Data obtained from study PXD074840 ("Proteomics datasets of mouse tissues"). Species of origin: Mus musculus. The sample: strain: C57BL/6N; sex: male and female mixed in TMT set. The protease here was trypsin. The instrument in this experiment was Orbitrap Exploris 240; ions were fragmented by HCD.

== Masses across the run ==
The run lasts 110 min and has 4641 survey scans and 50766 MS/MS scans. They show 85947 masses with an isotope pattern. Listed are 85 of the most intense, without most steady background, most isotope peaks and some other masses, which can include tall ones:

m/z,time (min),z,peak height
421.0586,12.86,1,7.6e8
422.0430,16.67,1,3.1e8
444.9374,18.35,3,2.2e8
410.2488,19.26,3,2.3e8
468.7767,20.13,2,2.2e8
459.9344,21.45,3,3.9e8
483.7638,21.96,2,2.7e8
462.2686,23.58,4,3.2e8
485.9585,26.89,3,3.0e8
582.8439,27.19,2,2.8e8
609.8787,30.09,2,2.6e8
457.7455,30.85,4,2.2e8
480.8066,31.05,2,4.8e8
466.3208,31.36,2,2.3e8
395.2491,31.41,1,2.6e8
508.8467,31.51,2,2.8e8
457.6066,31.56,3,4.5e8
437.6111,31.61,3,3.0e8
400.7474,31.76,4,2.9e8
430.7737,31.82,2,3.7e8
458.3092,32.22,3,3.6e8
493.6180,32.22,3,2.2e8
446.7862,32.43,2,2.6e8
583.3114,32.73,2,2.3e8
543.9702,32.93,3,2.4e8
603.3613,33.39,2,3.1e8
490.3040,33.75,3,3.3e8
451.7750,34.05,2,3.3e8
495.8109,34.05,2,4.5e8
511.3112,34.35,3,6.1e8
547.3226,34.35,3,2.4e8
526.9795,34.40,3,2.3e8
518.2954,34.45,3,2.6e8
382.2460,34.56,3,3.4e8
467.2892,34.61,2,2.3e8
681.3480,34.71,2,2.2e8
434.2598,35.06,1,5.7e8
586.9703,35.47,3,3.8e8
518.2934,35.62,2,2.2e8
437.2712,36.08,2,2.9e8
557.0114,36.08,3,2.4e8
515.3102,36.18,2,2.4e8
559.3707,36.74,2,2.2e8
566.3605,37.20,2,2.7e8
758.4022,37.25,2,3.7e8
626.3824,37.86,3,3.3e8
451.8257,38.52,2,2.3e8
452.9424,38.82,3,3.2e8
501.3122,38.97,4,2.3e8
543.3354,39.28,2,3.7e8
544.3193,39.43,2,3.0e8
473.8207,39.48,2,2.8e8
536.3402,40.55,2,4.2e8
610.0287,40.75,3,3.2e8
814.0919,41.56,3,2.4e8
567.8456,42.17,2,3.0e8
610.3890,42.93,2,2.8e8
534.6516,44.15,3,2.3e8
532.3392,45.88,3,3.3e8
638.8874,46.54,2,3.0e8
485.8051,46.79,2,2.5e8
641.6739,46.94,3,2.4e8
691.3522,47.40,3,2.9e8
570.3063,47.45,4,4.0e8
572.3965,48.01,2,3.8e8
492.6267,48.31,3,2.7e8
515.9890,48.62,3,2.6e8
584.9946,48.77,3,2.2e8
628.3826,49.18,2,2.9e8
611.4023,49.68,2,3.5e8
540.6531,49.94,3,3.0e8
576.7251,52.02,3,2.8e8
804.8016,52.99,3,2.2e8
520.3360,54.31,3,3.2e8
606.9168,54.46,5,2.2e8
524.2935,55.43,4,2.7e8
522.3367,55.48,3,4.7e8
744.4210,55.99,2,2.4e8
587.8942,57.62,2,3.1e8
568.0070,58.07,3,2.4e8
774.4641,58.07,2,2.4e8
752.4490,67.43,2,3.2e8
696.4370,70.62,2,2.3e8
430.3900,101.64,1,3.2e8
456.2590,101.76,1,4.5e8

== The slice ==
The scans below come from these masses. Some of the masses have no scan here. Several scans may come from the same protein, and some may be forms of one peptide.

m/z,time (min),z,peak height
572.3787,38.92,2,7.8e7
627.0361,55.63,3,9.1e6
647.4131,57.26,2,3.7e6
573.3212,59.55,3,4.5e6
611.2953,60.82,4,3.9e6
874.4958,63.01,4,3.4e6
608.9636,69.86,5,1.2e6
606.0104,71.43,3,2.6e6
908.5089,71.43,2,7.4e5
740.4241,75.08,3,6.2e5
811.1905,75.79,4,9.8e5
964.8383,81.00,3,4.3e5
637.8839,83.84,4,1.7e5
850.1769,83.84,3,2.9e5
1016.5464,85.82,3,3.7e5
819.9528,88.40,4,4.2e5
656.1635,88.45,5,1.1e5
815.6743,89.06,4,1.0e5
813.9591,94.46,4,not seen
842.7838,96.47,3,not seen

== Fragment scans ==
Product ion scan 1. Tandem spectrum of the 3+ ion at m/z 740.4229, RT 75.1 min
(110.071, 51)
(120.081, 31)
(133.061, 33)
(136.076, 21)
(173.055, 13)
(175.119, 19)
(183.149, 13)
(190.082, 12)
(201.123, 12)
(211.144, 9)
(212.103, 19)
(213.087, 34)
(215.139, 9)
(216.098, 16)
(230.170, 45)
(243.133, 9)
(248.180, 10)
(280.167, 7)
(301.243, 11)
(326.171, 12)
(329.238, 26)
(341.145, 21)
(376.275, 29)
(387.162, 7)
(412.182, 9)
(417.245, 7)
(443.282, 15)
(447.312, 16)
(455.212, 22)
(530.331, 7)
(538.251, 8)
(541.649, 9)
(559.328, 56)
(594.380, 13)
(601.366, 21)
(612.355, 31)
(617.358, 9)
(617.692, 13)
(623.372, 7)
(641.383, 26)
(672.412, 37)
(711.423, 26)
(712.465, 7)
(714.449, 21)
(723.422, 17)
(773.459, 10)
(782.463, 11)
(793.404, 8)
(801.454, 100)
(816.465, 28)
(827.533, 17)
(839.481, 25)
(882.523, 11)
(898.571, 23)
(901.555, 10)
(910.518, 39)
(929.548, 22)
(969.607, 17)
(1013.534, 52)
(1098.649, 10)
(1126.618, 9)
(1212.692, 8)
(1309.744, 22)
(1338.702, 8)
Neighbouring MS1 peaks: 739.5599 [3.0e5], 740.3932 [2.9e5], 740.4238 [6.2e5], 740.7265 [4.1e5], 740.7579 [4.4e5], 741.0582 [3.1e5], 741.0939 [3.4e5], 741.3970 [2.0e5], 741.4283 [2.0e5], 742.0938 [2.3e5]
Assigned peaks: 175.119 -> y1 | 230.170 -> whole tag | 301.243 -> a1 | 329.238 -> b1 | 341.145 -> internal-PNE | 412.182 -> internal-APNE | 417.245 -> y3 | 530.331 -> y4 | 601.366 -> y5 | 612.355 -> b4 | 711.423 -> b5 | 714.449 -> y6 | 782.463 -> b6 | 827.533 -> y7 | 839.481 -> b7 | 882.523 -> a8 | 898.571 -> y8 | 910.518 -> b8 | 969.607 -> y9 | 1098.649 -> y10 | 1212.692 -> y11 | 1309.744 -> y12
Candidate sequences:
* (tmt)-VPEGVAGAPNEAALLALIER (very high)
Source protein: RNA-binding protein 47 (Rbm47, Q91WT8)

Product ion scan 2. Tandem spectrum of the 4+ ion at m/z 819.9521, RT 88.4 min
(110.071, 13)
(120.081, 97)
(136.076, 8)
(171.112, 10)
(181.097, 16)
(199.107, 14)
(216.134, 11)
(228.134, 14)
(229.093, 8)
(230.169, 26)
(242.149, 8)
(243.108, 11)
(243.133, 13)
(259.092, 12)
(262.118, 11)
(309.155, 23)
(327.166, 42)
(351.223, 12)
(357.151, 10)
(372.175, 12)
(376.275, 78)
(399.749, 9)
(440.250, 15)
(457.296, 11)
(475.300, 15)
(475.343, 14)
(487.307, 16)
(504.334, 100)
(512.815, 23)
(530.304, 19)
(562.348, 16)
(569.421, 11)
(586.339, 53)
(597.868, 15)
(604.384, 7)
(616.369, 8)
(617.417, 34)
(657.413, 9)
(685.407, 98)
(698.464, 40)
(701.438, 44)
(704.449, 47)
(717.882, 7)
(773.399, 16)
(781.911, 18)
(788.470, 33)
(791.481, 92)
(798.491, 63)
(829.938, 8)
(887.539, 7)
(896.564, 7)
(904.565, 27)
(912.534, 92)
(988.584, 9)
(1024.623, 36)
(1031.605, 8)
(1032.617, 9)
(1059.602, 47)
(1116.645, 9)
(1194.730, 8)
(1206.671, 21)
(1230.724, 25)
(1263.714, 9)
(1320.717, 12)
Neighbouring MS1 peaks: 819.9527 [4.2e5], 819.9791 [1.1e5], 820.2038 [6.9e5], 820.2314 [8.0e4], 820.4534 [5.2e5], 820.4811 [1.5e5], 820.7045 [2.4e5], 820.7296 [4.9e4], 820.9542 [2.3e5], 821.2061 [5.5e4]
Assigned peaks: 120.081 -> Imm-F | 171.112 -> internal-PT-28 | 181.097 -> internal-PT-18 | 199.107 -> internal-PT | 228.134 -> internal-LN | 229.093 -> internal-NN | 230.169 -> whole tag | 242.149 -> internal-QI | 243.108 -> internal-NQ | 243.133 -> internal-LE | 259.092 -> internal-EE | 262.118 -> internal-NF | 309.155 -> internal-PTQ-18 | 327.166 -> internal-PTQ | 357.151 -> internal-NNQ | 372.175 -> internal-IEE | 376.275 -> y1 | 440.250 -> internal-LPTQ | 457.296 -> b2 | 487.307 -> y2-17 | 504.334 -> y2 | 586.339 -> b3 | 617.417 -> y3 | 657.413 -> a4 | 685.407 -> b4 | 704.449 -> y4 | 791.481 -> y5 | 798.491 -> b5 | 887.539 -> y6-17 | 904.565 -> y6 | 912.534 -> b6 | 1031.605 -> a7 | 1032.617 -> y7 | 1059.602 -> b7 | 1116.645 -> y8-17 | 1206.671 -> b8 | 1230.724 -> y9 | 1320.717 -> b9
Candidate sequences:
* (tmt)-NLEVLNFFNNQIEELPTQISSLQK(tmt) (very high)
Source protein: Ras suppressor protein 1 (Rsu1, Q01730)

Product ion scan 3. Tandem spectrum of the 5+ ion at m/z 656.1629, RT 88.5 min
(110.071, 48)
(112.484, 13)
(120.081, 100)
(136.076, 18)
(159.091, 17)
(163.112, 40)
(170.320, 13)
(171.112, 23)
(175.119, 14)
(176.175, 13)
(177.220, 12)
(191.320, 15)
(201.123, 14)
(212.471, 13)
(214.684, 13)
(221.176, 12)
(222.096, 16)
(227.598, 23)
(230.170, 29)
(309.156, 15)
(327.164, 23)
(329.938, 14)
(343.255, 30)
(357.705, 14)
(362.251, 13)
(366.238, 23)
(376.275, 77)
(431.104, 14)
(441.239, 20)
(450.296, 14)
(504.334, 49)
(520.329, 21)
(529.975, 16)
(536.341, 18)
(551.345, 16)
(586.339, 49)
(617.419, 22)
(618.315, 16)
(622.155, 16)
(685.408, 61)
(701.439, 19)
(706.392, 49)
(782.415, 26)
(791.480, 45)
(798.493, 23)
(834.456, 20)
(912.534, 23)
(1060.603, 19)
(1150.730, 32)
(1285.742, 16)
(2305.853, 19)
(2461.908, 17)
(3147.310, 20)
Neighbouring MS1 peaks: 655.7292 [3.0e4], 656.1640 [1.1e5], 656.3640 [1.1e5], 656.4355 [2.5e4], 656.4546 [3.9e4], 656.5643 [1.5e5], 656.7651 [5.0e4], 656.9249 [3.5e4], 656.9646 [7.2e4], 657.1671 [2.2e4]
Same neutral mass as scan 2, in a different charge state and at about the same time. Recurring here: scan 2's b3, b4, b5, b6, y1, y2, y3 and y5.
Assigned peaks: 120.081 -> Imm-F | 230.170 -> whole tag | 309.156 -> internal-PTQ-18 | 327.164 -> internal-PTQ | 376.275 -> y1 | 504.334 -> y2 | 586.339 -> b3 | 617.419 -> y3 | 685.408 -> b4 | 791.480 -> y5 | 798.493 -> b5 | 912.534 -> b6
Candidate sequences:
* (tmt)-NLEVLNFFNNQIEELPTQISSLQK(tmt) (high)
Source protein: Ras suppressor protein 1 (Rsu1, Q01730)

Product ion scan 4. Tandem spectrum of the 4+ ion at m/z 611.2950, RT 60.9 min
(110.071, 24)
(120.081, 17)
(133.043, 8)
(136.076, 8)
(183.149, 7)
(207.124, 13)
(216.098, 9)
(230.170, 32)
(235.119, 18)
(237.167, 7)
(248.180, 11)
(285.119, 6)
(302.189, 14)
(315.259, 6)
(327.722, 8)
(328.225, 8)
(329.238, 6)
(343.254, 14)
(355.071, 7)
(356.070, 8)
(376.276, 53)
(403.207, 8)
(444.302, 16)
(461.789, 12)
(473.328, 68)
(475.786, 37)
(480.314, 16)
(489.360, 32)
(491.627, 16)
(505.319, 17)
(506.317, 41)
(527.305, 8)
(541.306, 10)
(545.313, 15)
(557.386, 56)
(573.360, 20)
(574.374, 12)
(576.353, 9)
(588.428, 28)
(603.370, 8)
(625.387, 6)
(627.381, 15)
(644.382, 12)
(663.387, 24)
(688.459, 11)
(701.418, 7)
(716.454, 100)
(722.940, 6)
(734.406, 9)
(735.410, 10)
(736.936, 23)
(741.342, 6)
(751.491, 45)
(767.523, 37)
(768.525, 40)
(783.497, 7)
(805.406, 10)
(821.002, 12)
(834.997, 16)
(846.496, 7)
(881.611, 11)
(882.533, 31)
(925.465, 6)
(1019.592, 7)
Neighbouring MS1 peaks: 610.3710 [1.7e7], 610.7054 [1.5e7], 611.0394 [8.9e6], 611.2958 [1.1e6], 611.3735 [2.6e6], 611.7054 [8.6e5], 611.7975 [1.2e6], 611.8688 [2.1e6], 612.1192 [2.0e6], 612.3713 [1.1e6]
Assigned peaks: -
Candidate sequences: unknown

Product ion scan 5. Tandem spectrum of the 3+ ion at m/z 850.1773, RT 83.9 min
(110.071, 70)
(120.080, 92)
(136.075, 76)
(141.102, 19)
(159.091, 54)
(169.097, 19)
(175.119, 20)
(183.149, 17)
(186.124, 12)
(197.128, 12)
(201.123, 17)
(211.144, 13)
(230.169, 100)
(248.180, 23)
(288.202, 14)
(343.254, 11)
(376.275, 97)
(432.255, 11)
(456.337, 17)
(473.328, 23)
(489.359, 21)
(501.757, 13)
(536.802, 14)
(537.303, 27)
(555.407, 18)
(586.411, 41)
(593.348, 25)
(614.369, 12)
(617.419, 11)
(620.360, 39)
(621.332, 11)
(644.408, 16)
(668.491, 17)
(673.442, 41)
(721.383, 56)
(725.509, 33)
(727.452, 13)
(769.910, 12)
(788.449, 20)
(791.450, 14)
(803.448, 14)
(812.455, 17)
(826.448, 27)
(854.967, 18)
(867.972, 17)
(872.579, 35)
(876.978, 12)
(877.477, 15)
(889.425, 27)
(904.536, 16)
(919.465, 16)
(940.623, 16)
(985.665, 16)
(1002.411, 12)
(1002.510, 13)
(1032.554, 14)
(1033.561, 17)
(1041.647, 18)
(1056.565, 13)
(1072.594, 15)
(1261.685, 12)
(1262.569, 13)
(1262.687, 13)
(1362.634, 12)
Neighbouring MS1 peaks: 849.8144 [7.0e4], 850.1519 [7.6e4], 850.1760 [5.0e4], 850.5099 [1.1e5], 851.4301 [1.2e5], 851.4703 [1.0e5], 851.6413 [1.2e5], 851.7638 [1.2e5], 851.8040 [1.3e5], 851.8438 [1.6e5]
Assigned peaks: 120.080 -> Imm-F | 136.075 -> Imm-Y | 230.169 -> whole tag | 343.254 -> b1 | 376.275 -> y1 | 456.337 -> b2 | 489.359 -> y2 | 555.407 -> b3 | 586.411 -> y3 | 620.360 -> y10-17^2+ | 668.491 -> b4 | 673.442 -> y4 | 725.509 -> b5 | 872.579 -> b6 | 985.665 -> b7 | 1041.647 -> y8
Candidate sequences:
* (tmt)-LIVIGFISGYQSPTGLSPIK(tmt) (very high)
Source protein: Prostaglandin reductase-3 (Ptgr3, Q8BGC4)

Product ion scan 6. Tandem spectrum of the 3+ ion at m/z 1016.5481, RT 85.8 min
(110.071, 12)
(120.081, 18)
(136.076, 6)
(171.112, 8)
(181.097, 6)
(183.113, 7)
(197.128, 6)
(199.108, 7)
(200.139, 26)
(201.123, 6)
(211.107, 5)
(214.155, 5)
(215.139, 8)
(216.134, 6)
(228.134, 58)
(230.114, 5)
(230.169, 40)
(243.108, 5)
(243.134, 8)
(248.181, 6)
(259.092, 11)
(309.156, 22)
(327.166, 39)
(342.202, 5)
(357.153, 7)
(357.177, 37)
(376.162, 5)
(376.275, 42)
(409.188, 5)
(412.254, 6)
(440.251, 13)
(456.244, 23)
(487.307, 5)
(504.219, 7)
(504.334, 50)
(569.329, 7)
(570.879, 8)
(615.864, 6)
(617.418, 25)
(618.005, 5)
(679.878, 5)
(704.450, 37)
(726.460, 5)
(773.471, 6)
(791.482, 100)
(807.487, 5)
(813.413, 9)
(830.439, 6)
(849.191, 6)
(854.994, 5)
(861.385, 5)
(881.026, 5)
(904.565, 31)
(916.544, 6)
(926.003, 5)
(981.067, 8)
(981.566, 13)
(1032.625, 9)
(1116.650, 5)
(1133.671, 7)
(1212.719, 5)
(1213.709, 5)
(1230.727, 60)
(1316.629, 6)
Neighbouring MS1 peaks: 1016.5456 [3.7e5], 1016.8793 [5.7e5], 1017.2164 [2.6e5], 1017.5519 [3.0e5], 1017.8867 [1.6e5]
Against scan 3, this peptide measures about 229.16 Da lighter. Shared peaks include scan 3's y1, y2, y3 and y5. Moved by the same mass: scan 3's b3 to 357.177, b4 to 456.244, b5 to 569.329.
Assigned peaks: 120.081 -> Imm-F | 171.112 -> internal-PT-28 | 181.097 -> internal-PT-18 | 183.113 -> internal-IS-18 | 199.108 -> internal-PT | 200.139 -> a2 | 201.123 -> internal-IS | 211.107 -> b2-17 | 215.139 -> internal-LE-28 | 228.134 -> b2 | 230.114 -> internal-TQ | 230.169 -> whole tag | 243.108 -> internal-NQ | 243.134 -> internal-LE | 259.092 -> internal-EE | 309.156 -> internal-PTQ-18 | 327.166 -> internal-PTQ | 342.202 -> internal-LEV | 357.153 -> internal-NNQ | 357.177 -> b3 | 376.162 -> internal-FNN | 376.275 -> y1 | 409.188 -> internal-NFF | 440.251 -> internal-LPTQ | 456.244 -> b4 | 487.307 -> y2-17 | 504.219 -> internal-FNNQ | 504.334 -> y2 | 569.329 -> b5 | 615.864 -> y9^2+ | 617.418 -> y3 | 704.450 -> y4 | 773.471 -> y5-18 | 791.482 -> y5 | 813.413 -> b7-17 | 830.439 -> b7 | 904.565 -> y6 | 1032.625 -> y7 | 1116.650 -> y8-17 | 1133.671 -> y8 | 1212.719 -> y9-18 | 1230.727 -> y9 | 1316.629 -> b11-17
Candidate sequences:
* NLEVLNFFNNQIEELPTQISSLQK(tmt) (very high)
Source protein: Ras suppressor protein 1 (Rsu1, Q01730)

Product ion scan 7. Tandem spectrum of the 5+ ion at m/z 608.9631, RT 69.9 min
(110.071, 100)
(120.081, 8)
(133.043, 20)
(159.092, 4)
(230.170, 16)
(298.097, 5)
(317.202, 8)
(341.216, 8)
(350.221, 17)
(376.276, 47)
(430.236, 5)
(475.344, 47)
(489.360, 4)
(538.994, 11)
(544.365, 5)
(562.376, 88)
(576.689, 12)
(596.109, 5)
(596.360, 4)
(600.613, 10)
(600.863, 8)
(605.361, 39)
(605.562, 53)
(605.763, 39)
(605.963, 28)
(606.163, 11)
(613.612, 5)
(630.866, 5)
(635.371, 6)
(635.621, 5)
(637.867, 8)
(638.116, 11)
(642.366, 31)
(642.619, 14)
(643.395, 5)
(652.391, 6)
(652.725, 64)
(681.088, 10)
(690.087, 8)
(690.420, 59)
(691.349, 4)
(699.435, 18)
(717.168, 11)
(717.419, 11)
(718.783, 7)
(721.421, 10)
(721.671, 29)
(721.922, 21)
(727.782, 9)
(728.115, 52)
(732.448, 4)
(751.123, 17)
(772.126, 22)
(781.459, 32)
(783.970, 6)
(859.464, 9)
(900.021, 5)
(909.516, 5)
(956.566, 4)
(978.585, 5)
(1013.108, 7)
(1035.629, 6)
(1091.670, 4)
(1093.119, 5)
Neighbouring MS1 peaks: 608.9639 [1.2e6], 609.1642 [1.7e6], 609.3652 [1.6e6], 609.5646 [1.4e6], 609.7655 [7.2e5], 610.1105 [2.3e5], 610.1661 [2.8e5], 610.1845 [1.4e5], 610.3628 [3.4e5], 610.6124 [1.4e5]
Assigned peaks: 110.071 -> Imm-H | 133.043 -> Imm-C(cam) | 230.170 -> whole tag | 298.097 -> internal-C(cam)H | 317.202 -> b1 | 341.216 -> y4-18^2+ | 350.221 -> y4^2+ | 376.276 -> y1 | 430.236 -> y5^2+ | 475.344 -> y2 | 538.994 -> b8^3+ | 544.365 -> y3-18 | 562.376 -> y3 | 576.689 -> b9^3+ | 605.361 -> p-18^5+ | 605.562 -> p-17^5+ | 605.763 -> p-17^5+ 13C | 605.963 -> p-17^5+ 13C2 | 606.163 -> p-17^5+ 13C3 | 642.366 -> b4 | 652.725 -> b11^3+ | 690.420 -> b12^3+ | 699.435 -> y4 | 728.115 -> b13^3+ | 781.459 -> b14^3+ | 859.464 -> y5 | 978.585 -> b11^2+ | 1091.670 -> b13^2+
Candidate sequences:
* (tmt)-SPLDEK(tmt)EK(tmt)LVELLC(cam)HSVK(tmt) (very high)
Source protein: Podocalyxin (Podxl, Q9R0M4)

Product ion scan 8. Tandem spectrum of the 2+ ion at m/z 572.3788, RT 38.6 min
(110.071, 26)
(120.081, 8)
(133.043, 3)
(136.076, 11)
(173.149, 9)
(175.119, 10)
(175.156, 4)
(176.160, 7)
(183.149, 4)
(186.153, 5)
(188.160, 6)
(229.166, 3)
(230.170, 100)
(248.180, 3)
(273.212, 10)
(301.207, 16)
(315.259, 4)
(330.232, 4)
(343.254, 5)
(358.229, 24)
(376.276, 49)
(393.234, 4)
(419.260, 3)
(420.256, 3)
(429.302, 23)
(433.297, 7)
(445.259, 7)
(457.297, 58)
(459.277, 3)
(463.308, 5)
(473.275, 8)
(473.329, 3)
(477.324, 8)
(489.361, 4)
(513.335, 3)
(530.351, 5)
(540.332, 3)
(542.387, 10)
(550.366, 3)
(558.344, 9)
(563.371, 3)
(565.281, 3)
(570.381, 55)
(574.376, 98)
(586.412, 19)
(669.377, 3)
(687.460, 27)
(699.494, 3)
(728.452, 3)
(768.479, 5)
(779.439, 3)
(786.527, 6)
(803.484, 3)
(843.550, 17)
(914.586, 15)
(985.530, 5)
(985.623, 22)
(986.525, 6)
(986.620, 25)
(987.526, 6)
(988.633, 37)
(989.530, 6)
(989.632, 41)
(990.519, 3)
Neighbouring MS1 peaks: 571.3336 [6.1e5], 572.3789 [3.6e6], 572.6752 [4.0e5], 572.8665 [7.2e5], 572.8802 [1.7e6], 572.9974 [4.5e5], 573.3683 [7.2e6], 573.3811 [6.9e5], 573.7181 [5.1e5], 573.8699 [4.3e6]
Assigned peaks: 230.170 -> whole tag | 273.212 -> a1 | 301.207 -> b1 | 330.232 -> a2 | 358.229 -> b2 | 376.276 -> y1 | 429.302 -> a3 | 457.297 -> b3 | 477.324 -> y2 | 542.387 -> a4 | 563.371 -> p-18^2+ | 570.381 -> b4 | 574.376 -> y3 | 687.460 -> y4 | 768.479 -> b6 | 786.527 -> y5 | 843.550 -> y6
Candidate sequences:
* (tmt)-AGVLPTK(tmt) (very high)
Source protein: Prostaglandin reductase-3 (Ptgr3, Q8BGC4)

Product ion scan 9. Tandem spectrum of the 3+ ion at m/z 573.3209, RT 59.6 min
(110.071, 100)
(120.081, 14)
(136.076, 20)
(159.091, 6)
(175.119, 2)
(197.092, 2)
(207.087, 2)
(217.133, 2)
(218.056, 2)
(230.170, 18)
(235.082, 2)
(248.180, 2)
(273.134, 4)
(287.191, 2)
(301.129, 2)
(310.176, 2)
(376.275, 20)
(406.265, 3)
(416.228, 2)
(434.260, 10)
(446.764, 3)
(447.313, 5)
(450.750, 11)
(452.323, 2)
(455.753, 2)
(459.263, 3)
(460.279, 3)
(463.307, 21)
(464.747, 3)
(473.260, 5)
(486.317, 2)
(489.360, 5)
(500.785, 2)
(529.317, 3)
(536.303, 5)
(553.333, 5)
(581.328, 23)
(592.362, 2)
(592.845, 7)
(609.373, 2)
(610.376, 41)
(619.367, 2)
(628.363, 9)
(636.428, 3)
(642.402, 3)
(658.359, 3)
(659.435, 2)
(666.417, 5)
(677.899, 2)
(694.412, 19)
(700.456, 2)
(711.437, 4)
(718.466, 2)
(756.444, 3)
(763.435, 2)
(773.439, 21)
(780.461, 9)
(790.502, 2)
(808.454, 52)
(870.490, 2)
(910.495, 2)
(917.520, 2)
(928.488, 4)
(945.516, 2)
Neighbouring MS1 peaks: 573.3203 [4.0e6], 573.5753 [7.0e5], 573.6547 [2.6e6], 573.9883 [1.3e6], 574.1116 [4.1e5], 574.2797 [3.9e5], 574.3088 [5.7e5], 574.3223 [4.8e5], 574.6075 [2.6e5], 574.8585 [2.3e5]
Assigned peaks: 110.071 -> Imm-H | 120.081 -> Imm-F | 136.076 -> Imm-Y | 230.170 -> whole tag | 273.134 -> internal-HY-28 | 287.191 -> b1 | 301.129 -> internal-HY | 376.275 -> y1 | 406.265 -> a2 | 434.260 -> b2 | 455.753 -> y5^2+ | 463.307 -> y2 | 464.747 -> b6-17^2+ | 473.260 -> b6^2+ | 553.333 -> a3 | 581.328 -> b3 | 592.362 -> y3-18 | 610.376 -> y3 | 666.417 -> a4 | 694.412 -> b4 | 773.439 -> y4 | 780.461 -> a5 | 808.454 -> b5 | 910.495 -> y5 | 917.520 -> a6 | 928.488 -> b6-17 | 945.516 -> b6
Candidate sequences:
* (tmt)-GFFLNHYFSK(tmt) (very high)
Source protein: Prostaglandin reductase-3 (Ptgr3, Q8BGC4)

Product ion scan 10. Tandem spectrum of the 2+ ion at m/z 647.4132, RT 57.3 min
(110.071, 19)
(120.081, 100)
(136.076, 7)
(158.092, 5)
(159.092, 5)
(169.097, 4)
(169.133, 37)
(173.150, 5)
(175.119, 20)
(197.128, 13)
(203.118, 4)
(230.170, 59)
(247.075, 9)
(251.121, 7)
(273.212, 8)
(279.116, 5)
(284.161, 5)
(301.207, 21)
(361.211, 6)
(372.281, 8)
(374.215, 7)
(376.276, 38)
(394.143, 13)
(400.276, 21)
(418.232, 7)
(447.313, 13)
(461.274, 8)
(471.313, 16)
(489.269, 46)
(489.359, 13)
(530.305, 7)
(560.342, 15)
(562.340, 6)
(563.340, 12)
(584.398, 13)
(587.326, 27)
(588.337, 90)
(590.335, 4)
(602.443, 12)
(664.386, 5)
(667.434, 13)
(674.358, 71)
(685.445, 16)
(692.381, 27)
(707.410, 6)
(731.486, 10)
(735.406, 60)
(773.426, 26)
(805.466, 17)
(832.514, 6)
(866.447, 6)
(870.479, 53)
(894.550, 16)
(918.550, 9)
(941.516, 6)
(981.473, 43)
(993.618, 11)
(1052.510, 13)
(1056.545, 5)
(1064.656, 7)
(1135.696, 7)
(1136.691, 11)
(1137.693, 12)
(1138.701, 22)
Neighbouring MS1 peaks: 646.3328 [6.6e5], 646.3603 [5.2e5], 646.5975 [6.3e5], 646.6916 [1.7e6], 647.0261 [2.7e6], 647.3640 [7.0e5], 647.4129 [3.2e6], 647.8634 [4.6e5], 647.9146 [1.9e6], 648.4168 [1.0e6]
Assigned peaks: 136.076 -> Imm-Y | 230.170 -> whole tag | 273.212 -> a1 | 301.207 -> b1 | 372.281 -> a2 | 376.276 -> y1 | 400.276 -> b2 | 489.359 -> y2 | 563.340 -> b3 | 602.443 -> y3 | 664.386 -> a4 | 692.381 -> b4 | 731.486 -> y4 | 805.466 -> b5 | 894.550 -> y5 | 918.550 -> b6 | 993.618 -> y6
Candidate sequences:
* (tmt)-AVYELLK(tmt) (very high)
Source protein: Podocalyxin (Podxl, Q9R0M4) (or a close relative)

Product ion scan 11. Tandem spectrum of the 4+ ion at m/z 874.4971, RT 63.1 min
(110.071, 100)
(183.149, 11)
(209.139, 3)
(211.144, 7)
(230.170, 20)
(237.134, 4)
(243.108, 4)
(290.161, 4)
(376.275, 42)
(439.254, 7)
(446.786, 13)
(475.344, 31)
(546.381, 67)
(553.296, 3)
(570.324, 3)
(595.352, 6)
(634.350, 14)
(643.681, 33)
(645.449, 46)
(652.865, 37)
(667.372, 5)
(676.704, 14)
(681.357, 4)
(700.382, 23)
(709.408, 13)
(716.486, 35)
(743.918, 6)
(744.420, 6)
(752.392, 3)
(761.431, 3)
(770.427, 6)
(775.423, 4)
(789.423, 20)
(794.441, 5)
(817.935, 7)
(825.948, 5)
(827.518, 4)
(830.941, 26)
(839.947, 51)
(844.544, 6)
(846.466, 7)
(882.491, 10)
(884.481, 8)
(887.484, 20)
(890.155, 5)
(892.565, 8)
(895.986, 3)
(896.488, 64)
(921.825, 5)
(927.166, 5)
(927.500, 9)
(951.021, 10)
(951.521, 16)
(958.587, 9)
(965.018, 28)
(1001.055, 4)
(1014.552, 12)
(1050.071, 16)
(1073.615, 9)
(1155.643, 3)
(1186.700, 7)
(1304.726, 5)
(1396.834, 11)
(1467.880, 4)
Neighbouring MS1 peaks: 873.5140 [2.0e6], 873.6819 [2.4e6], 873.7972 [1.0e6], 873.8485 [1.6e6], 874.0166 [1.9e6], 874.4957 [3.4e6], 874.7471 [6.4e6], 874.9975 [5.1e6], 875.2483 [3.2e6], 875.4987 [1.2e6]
Assigned peaks: 110.071 -> Imm-H | 183.149 -> internal-PI-28 | 209.139 -> internal-HV-28 | 211.144 -> internal-PI | 230.170 -> whole tag | 237.134 -> internal-HV | 243.108 -> internal-NQ | 376.275 -> y1 | 439.254 -> internal-PILD | 446.786 -> b4^2+ | 475.344 -> y2 | 546.381 -> y3 | 553.296 -> internal-PILDN | 595.352 -> b7^2+ | 643.681 -> b13^3+ | 645.449 -> y4 | 652.865 -> b8^2+ | 676.704 -> b14^3+ | 681.357 -> internal-PILDNQ | 700.382 -> b15^3+ | 709.408 -> b9^2+ | 716.486 -> y5 | 770.427 -> b17^3+ | 789.423 -> b10^2+ | 827.518 -> y6-17 | 830.941 -> b11-18^2+ | 839.947 -> b11^2+ | 844.544 -> y6 | 846.466 -> b19^3+ | 884.481 -> b20^3+ | 887.484 -> b12-18^2+ | 892.565 -> b4 | 896.488 -> b12^2+ | 927.166 -> b21^3+ | 927.500 -> b21^3+ 13C | 958.587 -> y7 | 965.018 -> b13^2+ | 1014.552 -> b14^2+ | 1050.071 -> b15^2+ | 1073.615 -> y8 | 1186.700 -> y9 | 1304.726 -> b8 | 1396.834 -> y11 | 1467.880 -> y12
Candidate sequences:
* (tmt)-ASFK(tmt)PAEDLC(cam)TLHVAPILDNQAVAVK(tmt) (very high)
Source protein: Podocalyxin (Podxl, Q9R0M4)

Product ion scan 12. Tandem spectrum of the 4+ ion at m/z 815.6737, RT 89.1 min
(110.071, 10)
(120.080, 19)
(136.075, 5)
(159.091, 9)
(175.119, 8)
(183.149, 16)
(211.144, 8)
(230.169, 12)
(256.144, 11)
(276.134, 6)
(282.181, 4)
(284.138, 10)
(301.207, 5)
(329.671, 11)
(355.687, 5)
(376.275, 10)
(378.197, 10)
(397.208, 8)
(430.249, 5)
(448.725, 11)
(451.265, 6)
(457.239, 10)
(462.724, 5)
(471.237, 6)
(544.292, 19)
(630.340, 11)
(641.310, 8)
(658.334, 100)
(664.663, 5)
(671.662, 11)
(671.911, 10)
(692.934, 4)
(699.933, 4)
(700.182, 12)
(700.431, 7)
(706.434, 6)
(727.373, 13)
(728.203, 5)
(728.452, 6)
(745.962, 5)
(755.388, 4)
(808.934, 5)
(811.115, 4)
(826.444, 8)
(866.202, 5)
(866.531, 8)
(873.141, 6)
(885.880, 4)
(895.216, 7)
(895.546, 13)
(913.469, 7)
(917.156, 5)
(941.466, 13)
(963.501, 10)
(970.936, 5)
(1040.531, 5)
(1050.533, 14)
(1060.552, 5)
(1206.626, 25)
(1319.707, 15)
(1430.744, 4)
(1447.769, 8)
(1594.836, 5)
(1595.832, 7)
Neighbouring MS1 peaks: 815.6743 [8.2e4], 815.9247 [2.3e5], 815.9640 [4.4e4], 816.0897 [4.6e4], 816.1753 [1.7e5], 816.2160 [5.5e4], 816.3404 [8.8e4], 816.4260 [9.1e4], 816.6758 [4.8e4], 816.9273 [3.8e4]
Assigned peaks: 110.071 -> Imm-H | 120.080 -> Imm-F | 136.075 -> Imm-Y | 159.091 -> Imm-W | 175.119 -> y1 | 183.149 -> internal-PI-28 | 211.144 -> internal-PI | 230.169 -> whole tag | 256.144 -> internal-PW-28 | 276.134 -> internal-QF | 282.181 -> internal-PIA | 284.138 -> internal-PW | 301.207 -> b1 | 397.208 -> internal-PIAD | 430.249 -> b2 | 451.265 -> y3 | 471.237 -> internal-SHVF | 544.292 -> b3 | 630.340 -> a4 | 641.310 -> b4-17 | 658.334 -> b4 | 727.373 -> y5 | 755.388 -> b5 | 826.444 -> y6 | 913.469 -> a6 | 941.466 -> b6 | 963.501 -> y7 | 1040.531 -> b7 | 1050.533 -> y8 | 1206.626 -> y10 | 1319.707 -> y11 | 1430.744 -> y12-17 | 1447.769 -> y12 | 1594.836 -> y13 | 1595.832 -> y13 13C
Candidate sequences:
* (tmt)-AENNPWVTPIADQFQLGVSHVFEYIR (very high)
Source protein: Ras suppressor protein 1 (Rsu1, Q01730)

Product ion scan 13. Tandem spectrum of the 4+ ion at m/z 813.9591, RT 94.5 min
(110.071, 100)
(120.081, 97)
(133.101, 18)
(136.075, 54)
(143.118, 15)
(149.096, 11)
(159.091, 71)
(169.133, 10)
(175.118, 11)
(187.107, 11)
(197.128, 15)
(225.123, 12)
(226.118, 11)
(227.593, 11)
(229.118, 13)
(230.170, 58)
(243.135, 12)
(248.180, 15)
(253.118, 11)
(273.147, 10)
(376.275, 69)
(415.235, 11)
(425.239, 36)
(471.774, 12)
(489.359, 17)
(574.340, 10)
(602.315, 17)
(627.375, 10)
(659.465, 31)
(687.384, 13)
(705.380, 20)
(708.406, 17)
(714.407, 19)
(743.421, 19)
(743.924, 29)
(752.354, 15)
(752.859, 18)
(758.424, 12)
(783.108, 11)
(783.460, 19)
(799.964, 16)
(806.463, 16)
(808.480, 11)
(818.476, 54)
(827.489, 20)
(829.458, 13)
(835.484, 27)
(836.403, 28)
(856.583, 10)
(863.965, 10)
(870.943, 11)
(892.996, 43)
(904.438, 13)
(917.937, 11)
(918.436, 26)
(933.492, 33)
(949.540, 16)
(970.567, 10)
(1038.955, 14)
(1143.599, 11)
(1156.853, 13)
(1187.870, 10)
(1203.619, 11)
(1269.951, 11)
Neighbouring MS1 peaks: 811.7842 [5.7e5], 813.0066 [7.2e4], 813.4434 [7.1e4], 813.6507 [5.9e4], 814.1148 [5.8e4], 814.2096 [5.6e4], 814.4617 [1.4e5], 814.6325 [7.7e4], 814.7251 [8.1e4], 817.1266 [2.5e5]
Assigned peaks: 110.071 -> Imm-H | 120.081 -> Imm-F | 230.170 -> whole tag | 376.275 -> y1 | 574.340 -> b4 | 627.375 -> y3 | 705.380 -> b5 | 714.407 -> y4 | 818.476 -> b6 | 827.489 -> y5 | 933.492 -> b7 | 1203.619 -> b10
Candidate sequences:
* (tmt)-GISSMLDVNGLFSLAHITQLVLSHNK(tmt) (high)
Source protein: Ras suppressor protein 1 (Rsu1, Q01730)

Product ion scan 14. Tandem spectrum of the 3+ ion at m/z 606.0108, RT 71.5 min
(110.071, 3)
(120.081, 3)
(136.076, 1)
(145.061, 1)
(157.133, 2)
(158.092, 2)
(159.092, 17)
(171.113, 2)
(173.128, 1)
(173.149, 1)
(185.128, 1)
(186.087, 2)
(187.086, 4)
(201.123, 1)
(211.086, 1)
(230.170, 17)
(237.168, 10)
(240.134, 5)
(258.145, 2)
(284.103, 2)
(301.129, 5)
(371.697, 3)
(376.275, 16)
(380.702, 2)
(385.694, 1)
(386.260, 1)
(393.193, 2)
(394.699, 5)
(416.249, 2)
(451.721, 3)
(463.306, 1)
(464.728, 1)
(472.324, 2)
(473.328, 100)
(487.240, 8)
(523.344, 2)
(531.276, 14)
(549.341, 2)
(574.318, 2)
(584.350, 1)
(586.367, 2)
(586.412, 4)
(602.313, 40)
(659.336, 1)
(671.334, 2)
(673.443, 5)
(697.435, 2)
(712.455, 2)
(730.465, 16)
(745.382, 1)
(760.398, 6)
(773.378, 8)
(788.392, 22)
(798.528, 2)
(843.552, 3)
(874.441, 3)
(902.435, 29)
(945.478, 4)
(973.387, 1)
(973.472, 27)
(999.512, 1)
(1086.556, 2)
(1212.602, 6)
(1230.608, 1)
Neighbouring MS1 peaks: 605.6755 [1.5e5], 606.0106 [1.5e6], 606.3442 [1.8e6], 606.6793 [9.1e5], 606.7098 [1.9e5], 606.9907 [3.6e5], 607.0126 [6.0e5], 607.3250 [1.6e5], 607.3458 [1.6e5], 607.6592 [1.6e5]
Assigned peaks: 145.061 -> internal-GS | 157.133 -> internal-AL-28 | 158.092 -> internal-NA-28 | 159.092 -> Imm-W | 171.113 -> internal-LG | 173.128 -> internal-SL-28 | 185.128 -> internal-AL | 186.087 -> internal-NA | 201.123 -> internal-SL | 230.170 -> whole tag | 237.168 -> y2^2+ | 240.134 -> internal-LGS-18 | 258.145 -> internal-LGS | 301.129 -> internal-WN | 376.275 -> y1 | 416.249 -> b1 | 473.328 -> y2 | 531.276 -> b2 | 574.318 -> a3 | 586.412 -> y3 | 602.313 -> b3 | 673.443 -> y4 | 712.455 -> y5-18 | 730.465 -> y5 | 760.398 -> a4 | 788.392 -> b4 | 843.552 -> y6 | 874.441 -> a5 | 902.435 -> b5 | 945.478 -> a6 | 973.472 -> b6 | 1086.556 -> b7 | 1212.602 -> b9-18 | 1230.608 -> b9
Candidate sequences:
* (tmt)-WDAWNALGSLPK(tmt) (very high)
Source protein: Enoyl-CoA delta isomerase 2 (Eci2, Q9WUR2)

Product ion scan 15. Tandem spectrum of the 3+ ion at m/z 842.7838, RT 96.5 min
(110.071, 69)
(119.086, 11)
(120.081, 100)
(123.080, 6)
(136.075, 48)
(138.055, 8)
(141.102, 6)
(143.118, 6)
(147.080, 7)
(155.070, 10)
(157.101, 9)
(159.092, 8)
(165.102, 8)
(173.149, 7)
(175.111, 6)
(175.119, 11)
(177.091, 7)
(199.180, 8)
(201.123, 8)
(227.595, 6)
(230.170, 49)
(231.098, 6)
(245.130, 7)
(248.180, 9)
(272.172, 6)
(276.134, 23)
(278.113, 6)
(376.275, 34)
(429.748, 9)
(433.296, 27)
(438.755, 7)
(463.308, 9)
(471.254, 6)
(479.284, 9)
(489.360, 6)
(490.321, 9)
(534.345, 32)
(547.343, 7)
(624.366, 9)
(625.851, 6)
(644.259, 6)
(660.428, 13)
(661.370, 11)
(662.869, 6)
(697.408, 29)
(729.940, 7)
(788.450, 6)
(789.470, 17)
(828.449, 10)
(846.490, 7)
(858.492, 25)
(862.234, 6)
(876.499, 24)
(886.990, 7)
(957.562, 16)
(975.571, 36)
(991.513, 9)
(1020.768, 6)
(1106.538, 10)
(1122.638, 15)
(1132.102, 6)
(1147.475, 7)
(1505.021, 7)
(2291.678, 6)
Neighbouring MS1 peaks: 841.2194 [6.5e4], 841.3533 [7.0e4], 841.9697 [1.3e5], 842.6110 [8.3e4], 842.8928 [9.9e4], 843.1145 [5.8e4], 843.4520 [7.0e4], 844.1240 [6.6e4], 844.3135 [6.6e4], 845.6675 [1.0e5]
Assigned peaks: 120.081 -> Imm-F | 136.075 -> Imm-Y | 230.170 -> whole tag | 276.134 -> internal-FQ | 376.275 -> y1 | 433.296 -> y2 | 490.321 -> b2 | 534.345 -> y3 | 547.343 -> b3 | 660.428 -> b4 | 697.408 -> y4 | 789.470 -> b5 | 828.449 -> y5 | 858.492 -> b6-18 | 876.499 -> b6 | 957.562 -> b7-18 | 975.571 -> b7 | 991.513 -> y6 | 1106.538 -> y7 | 1122.638 -> b8
Candidate sequences:
* (tmt)-FIGLESVFQAVDYMYTGK(tmt) (very high)
Source protein: Prostaglandin reductase-3 (Ptgr3, Q8BGC4)

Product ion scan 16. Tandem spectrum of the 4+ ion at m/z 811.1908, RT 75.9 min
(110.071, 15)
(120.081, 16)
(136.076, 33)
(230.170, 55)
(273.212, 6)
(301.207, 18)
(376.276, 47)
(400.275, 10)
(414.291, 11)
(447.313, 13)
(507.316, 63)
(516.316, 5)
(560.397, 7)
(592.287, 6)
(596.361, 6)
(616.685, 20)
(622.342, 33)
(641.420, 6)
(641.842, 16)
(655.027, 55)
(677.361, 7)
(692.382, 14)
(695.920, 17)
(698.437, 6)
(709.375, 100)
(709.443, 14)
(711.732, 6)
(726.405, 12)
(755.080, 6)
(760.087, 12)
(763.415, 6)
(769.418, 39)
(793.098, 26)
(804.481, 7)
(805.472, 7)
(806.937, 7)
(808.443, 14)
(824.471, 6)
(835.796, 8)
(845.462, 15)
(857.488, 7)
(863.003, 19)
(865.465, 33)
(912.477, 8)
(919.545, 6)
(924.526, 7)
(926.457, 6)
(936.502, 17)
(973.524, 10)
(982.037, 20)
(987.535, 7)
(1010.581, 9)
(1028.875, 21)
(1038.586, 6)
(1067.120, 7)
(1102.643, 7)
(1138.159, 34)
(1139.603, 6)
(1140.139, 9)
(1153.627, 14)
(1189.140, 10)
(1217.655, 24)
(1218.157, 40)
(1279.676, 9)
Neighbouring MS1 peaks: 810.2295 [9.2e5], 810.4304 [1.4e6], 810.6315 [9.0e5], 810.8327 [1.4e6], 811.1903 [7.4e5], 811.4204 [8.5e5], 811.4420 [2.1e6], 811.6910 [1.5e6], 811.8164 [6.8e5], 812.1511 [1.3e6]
Relative to scan 10, the neutral mass is about 1947.92 Da heavier. Shared peaks include scan 10's b1, b2, b4, b5 and y1.
Assigned peaks: 136.076 -> Imm-Y | 230.170 -> whole tag | 273.212 -> a1 | 301.207 -> b1 | 376.276 -> y1 | 400.275 -> b2 | 507.316 -> y2 | 516.316 -> b9^3+ | 616.685 -> b11^3+ | 622.342 -> y3 | 655.027 -> b12^3+ | 692.382 -> b4 | 695.920 -> b8^2+ | 709.375 -> y4 | 726.405 -> b14^3+ | 769.418 -> b15^3+ | 793.098 -> b16^3+ | 805.472 -> b5 | 806.937 -> p-17^4+ | 808.443 -> y5 | 865.465 -> y6 | 912.477 -> b20^3+ | 924.526 -> b11^2+ | 926.457 -> y14^2+ | 936.502 -> y7 | 973.524 -> b12-17^2+ | 982.037 -> b12^2+ | 1038.586 -> b13^2+ | 1153.627 -> b15^2+ | 1189.140 -> b16^2+ | 1217.655 -> b17^2+ | 1218.157 -> b17^2+ 13C | 1279.676 -> y10
Candidate sequences:
* (tmt)-AVYELLK(tmt)DRWDDLTEAGVSDMK(tmt) (very high)
Source protein: Podocalyxin (Podxl, Q9R0M4)
Probable co-eluting peptide: (tmt)-AILNYIATK(tmt)YDLYGK(tmt) (3+), giving 414.291 -> b2 | 596.361 -> y3 | 641.420 -> b4 | 709.443 -> y4 | 804.481 -> b5 | 824.471 -> y5 | 987.535 -> y6

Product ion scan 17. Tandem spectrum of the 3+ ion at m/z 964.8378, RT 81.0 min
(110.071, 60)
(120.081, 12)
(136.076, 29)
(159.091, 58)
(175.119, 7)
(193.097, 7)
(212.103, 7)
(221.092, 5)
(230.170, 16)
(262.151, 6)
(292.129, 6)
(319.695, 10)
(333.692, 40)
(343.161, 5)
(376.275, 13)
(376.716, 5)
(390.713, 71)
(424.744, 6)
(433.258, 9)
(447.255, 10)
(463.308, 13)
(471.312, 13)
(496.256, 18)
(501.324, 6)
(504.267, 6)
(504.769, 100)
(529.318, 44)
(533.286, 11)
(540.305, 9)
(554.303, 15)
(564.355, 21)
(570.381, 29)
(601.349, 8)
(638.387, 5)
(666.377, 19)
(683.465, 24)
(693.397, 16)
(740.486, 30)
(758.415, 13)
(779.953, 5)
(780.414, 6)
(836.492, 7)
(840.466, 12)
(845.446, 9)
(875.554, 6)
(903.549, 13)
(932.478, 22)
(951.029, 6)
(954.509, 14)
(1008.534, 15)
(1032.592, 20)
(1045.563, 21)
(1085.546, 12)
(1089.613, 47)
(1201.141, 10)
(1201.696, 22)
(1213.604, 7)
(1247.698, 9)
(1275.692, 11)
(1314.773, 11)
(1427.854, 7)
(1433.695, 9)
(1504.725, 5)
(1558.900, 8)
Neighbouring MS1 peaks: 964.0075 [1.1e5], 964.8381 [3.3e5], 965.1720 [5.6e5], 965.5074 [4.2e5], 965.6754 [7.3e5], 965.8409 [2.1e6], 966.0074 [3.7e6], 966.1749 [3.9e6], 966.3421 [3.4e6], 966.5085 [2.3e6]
Assigned peaks: 120.081 -> Imm-F | 136.076 -> Imm-Y | 159.091 -> Imm-W | 230.170 -> whole tag | 292.129 -> internal-AGY | 376.275 -> y1 | 463.308 -> y2 | 471.312 -> b3 | 564.355 -> y3 | 570.381 -> b4 | 683.465 -> b5 | 693.397 -> y4 | 740.486 -> b6 | 840.466 -> y5 | 875.554 -> a7 | 903.549 -> b7 | 954.509 -> y6 | 1032.592 -> b8 | 1085.546 -> y7 | 1089.613 -> b9 | 1213.604 -> y8 | 1247.698 -> a10 | 1275.692 -> b10 | 1433.695 -> y10 | 1504.725 -> y11
Candidate sequences:
* (tmt)-GALVLGYEGWLAGYQMNFETSK(tmt) (very high)
Source protein: Non-selective voltage-gated ion channel VDAC1 (Vdac1, Q60932)

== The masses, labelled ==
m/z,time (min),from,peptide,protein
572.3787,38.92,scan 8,(tmt)-AGVLPTK(tmt),Ptgr3
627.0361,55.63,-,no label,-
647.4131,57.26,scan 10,(tmt)-AVYELLK(tmt),Podxl (or a close relative)
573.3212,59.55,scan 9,(tmt)-GFFLNHYFSK(tmt),Ptgr3
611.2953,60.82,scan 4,no label,-
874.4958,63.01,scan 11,(tmt)-ASFK(tmt)PAEDLC(cam)TLHVAPILDNQAVAVK(tmt),Podxl
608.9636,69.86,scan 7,(tmt)-SPLDEK(tmt)EK(tmt)LVELLC(cam)HSVK(tmt),Podxl
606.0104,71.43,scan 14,(tmt)-WDAWNALGSLPK(tmt),Eci2
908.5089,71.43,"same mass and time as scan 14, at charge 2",(tmt)-WDAWNALGSLPK(tmt),Eci2
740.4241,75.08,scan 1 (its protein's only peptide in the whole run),(tmt)-VPEGVAGAPNEAALLALIER,Rbm47 (rests on one peptide)
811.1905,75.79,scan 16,(tmt)-AVYELLK(tmt)DRWDDLTEAGVSDMK(tmt),Podxl
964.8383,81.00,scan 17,(tmt)-GALVLGYEGWLAGYQMNFETSK(tmt),Vdac1
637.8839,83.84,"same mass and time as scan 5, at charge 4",(tmt)-LIVIGFISGYQSPTGLSPIK(tmt),Ptgr3
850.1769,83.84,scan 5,(tmt)-LIVIGFISGYQSPTGLSPIK(tmt),Ptgr3
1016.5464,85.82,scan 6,NLEVLNFFNNQIEELPTQISSLQK(tmt),Rsu1
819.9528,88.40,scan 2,(tmt)-NLEVLNFFNNQIEELPTQISSLQK(tmt),Rsu1
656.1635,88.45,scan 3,(tmt)-NLEVLNFFNNQIEELPTQISSLQK(tmt),Rsu1
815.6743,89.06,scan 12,(tmt)-AENNPWVTPIADQFQLGVSHVFEYIR,Rsu1
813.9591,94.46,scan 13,(tmt)-GISSMLDVNGLFSLAHITQLVLSHNK(tmt),Rsu1
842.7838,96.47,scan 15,(tmt)-FIGLESVFQAVDYMYTGK(tmt),Ptgr3

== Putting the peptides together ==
- Scans 2, 3, 6, 12 and 13: 3 peptides of Ras suppressor protein 1 (Rsu1, Q01730). These scans cover residues 26-51, 64-87 and 213-238 of its 277 residues.
- Scans 5, 8, 9 and 15: 4 peptides of Prostaglandin reductase-3 (Ptgr3, Q8BGC4). These scans cover residues 266-292, 302-311 and 343-360 of its 377 residues.
- Scans 7, 10, 11 and 16: 4 peptides of Podocalyxin (Podxl, Q9R0M4). These scans cover residues 313-356 and 368-389 of its 503 residues. 1 of the peptides could also come from a close relative.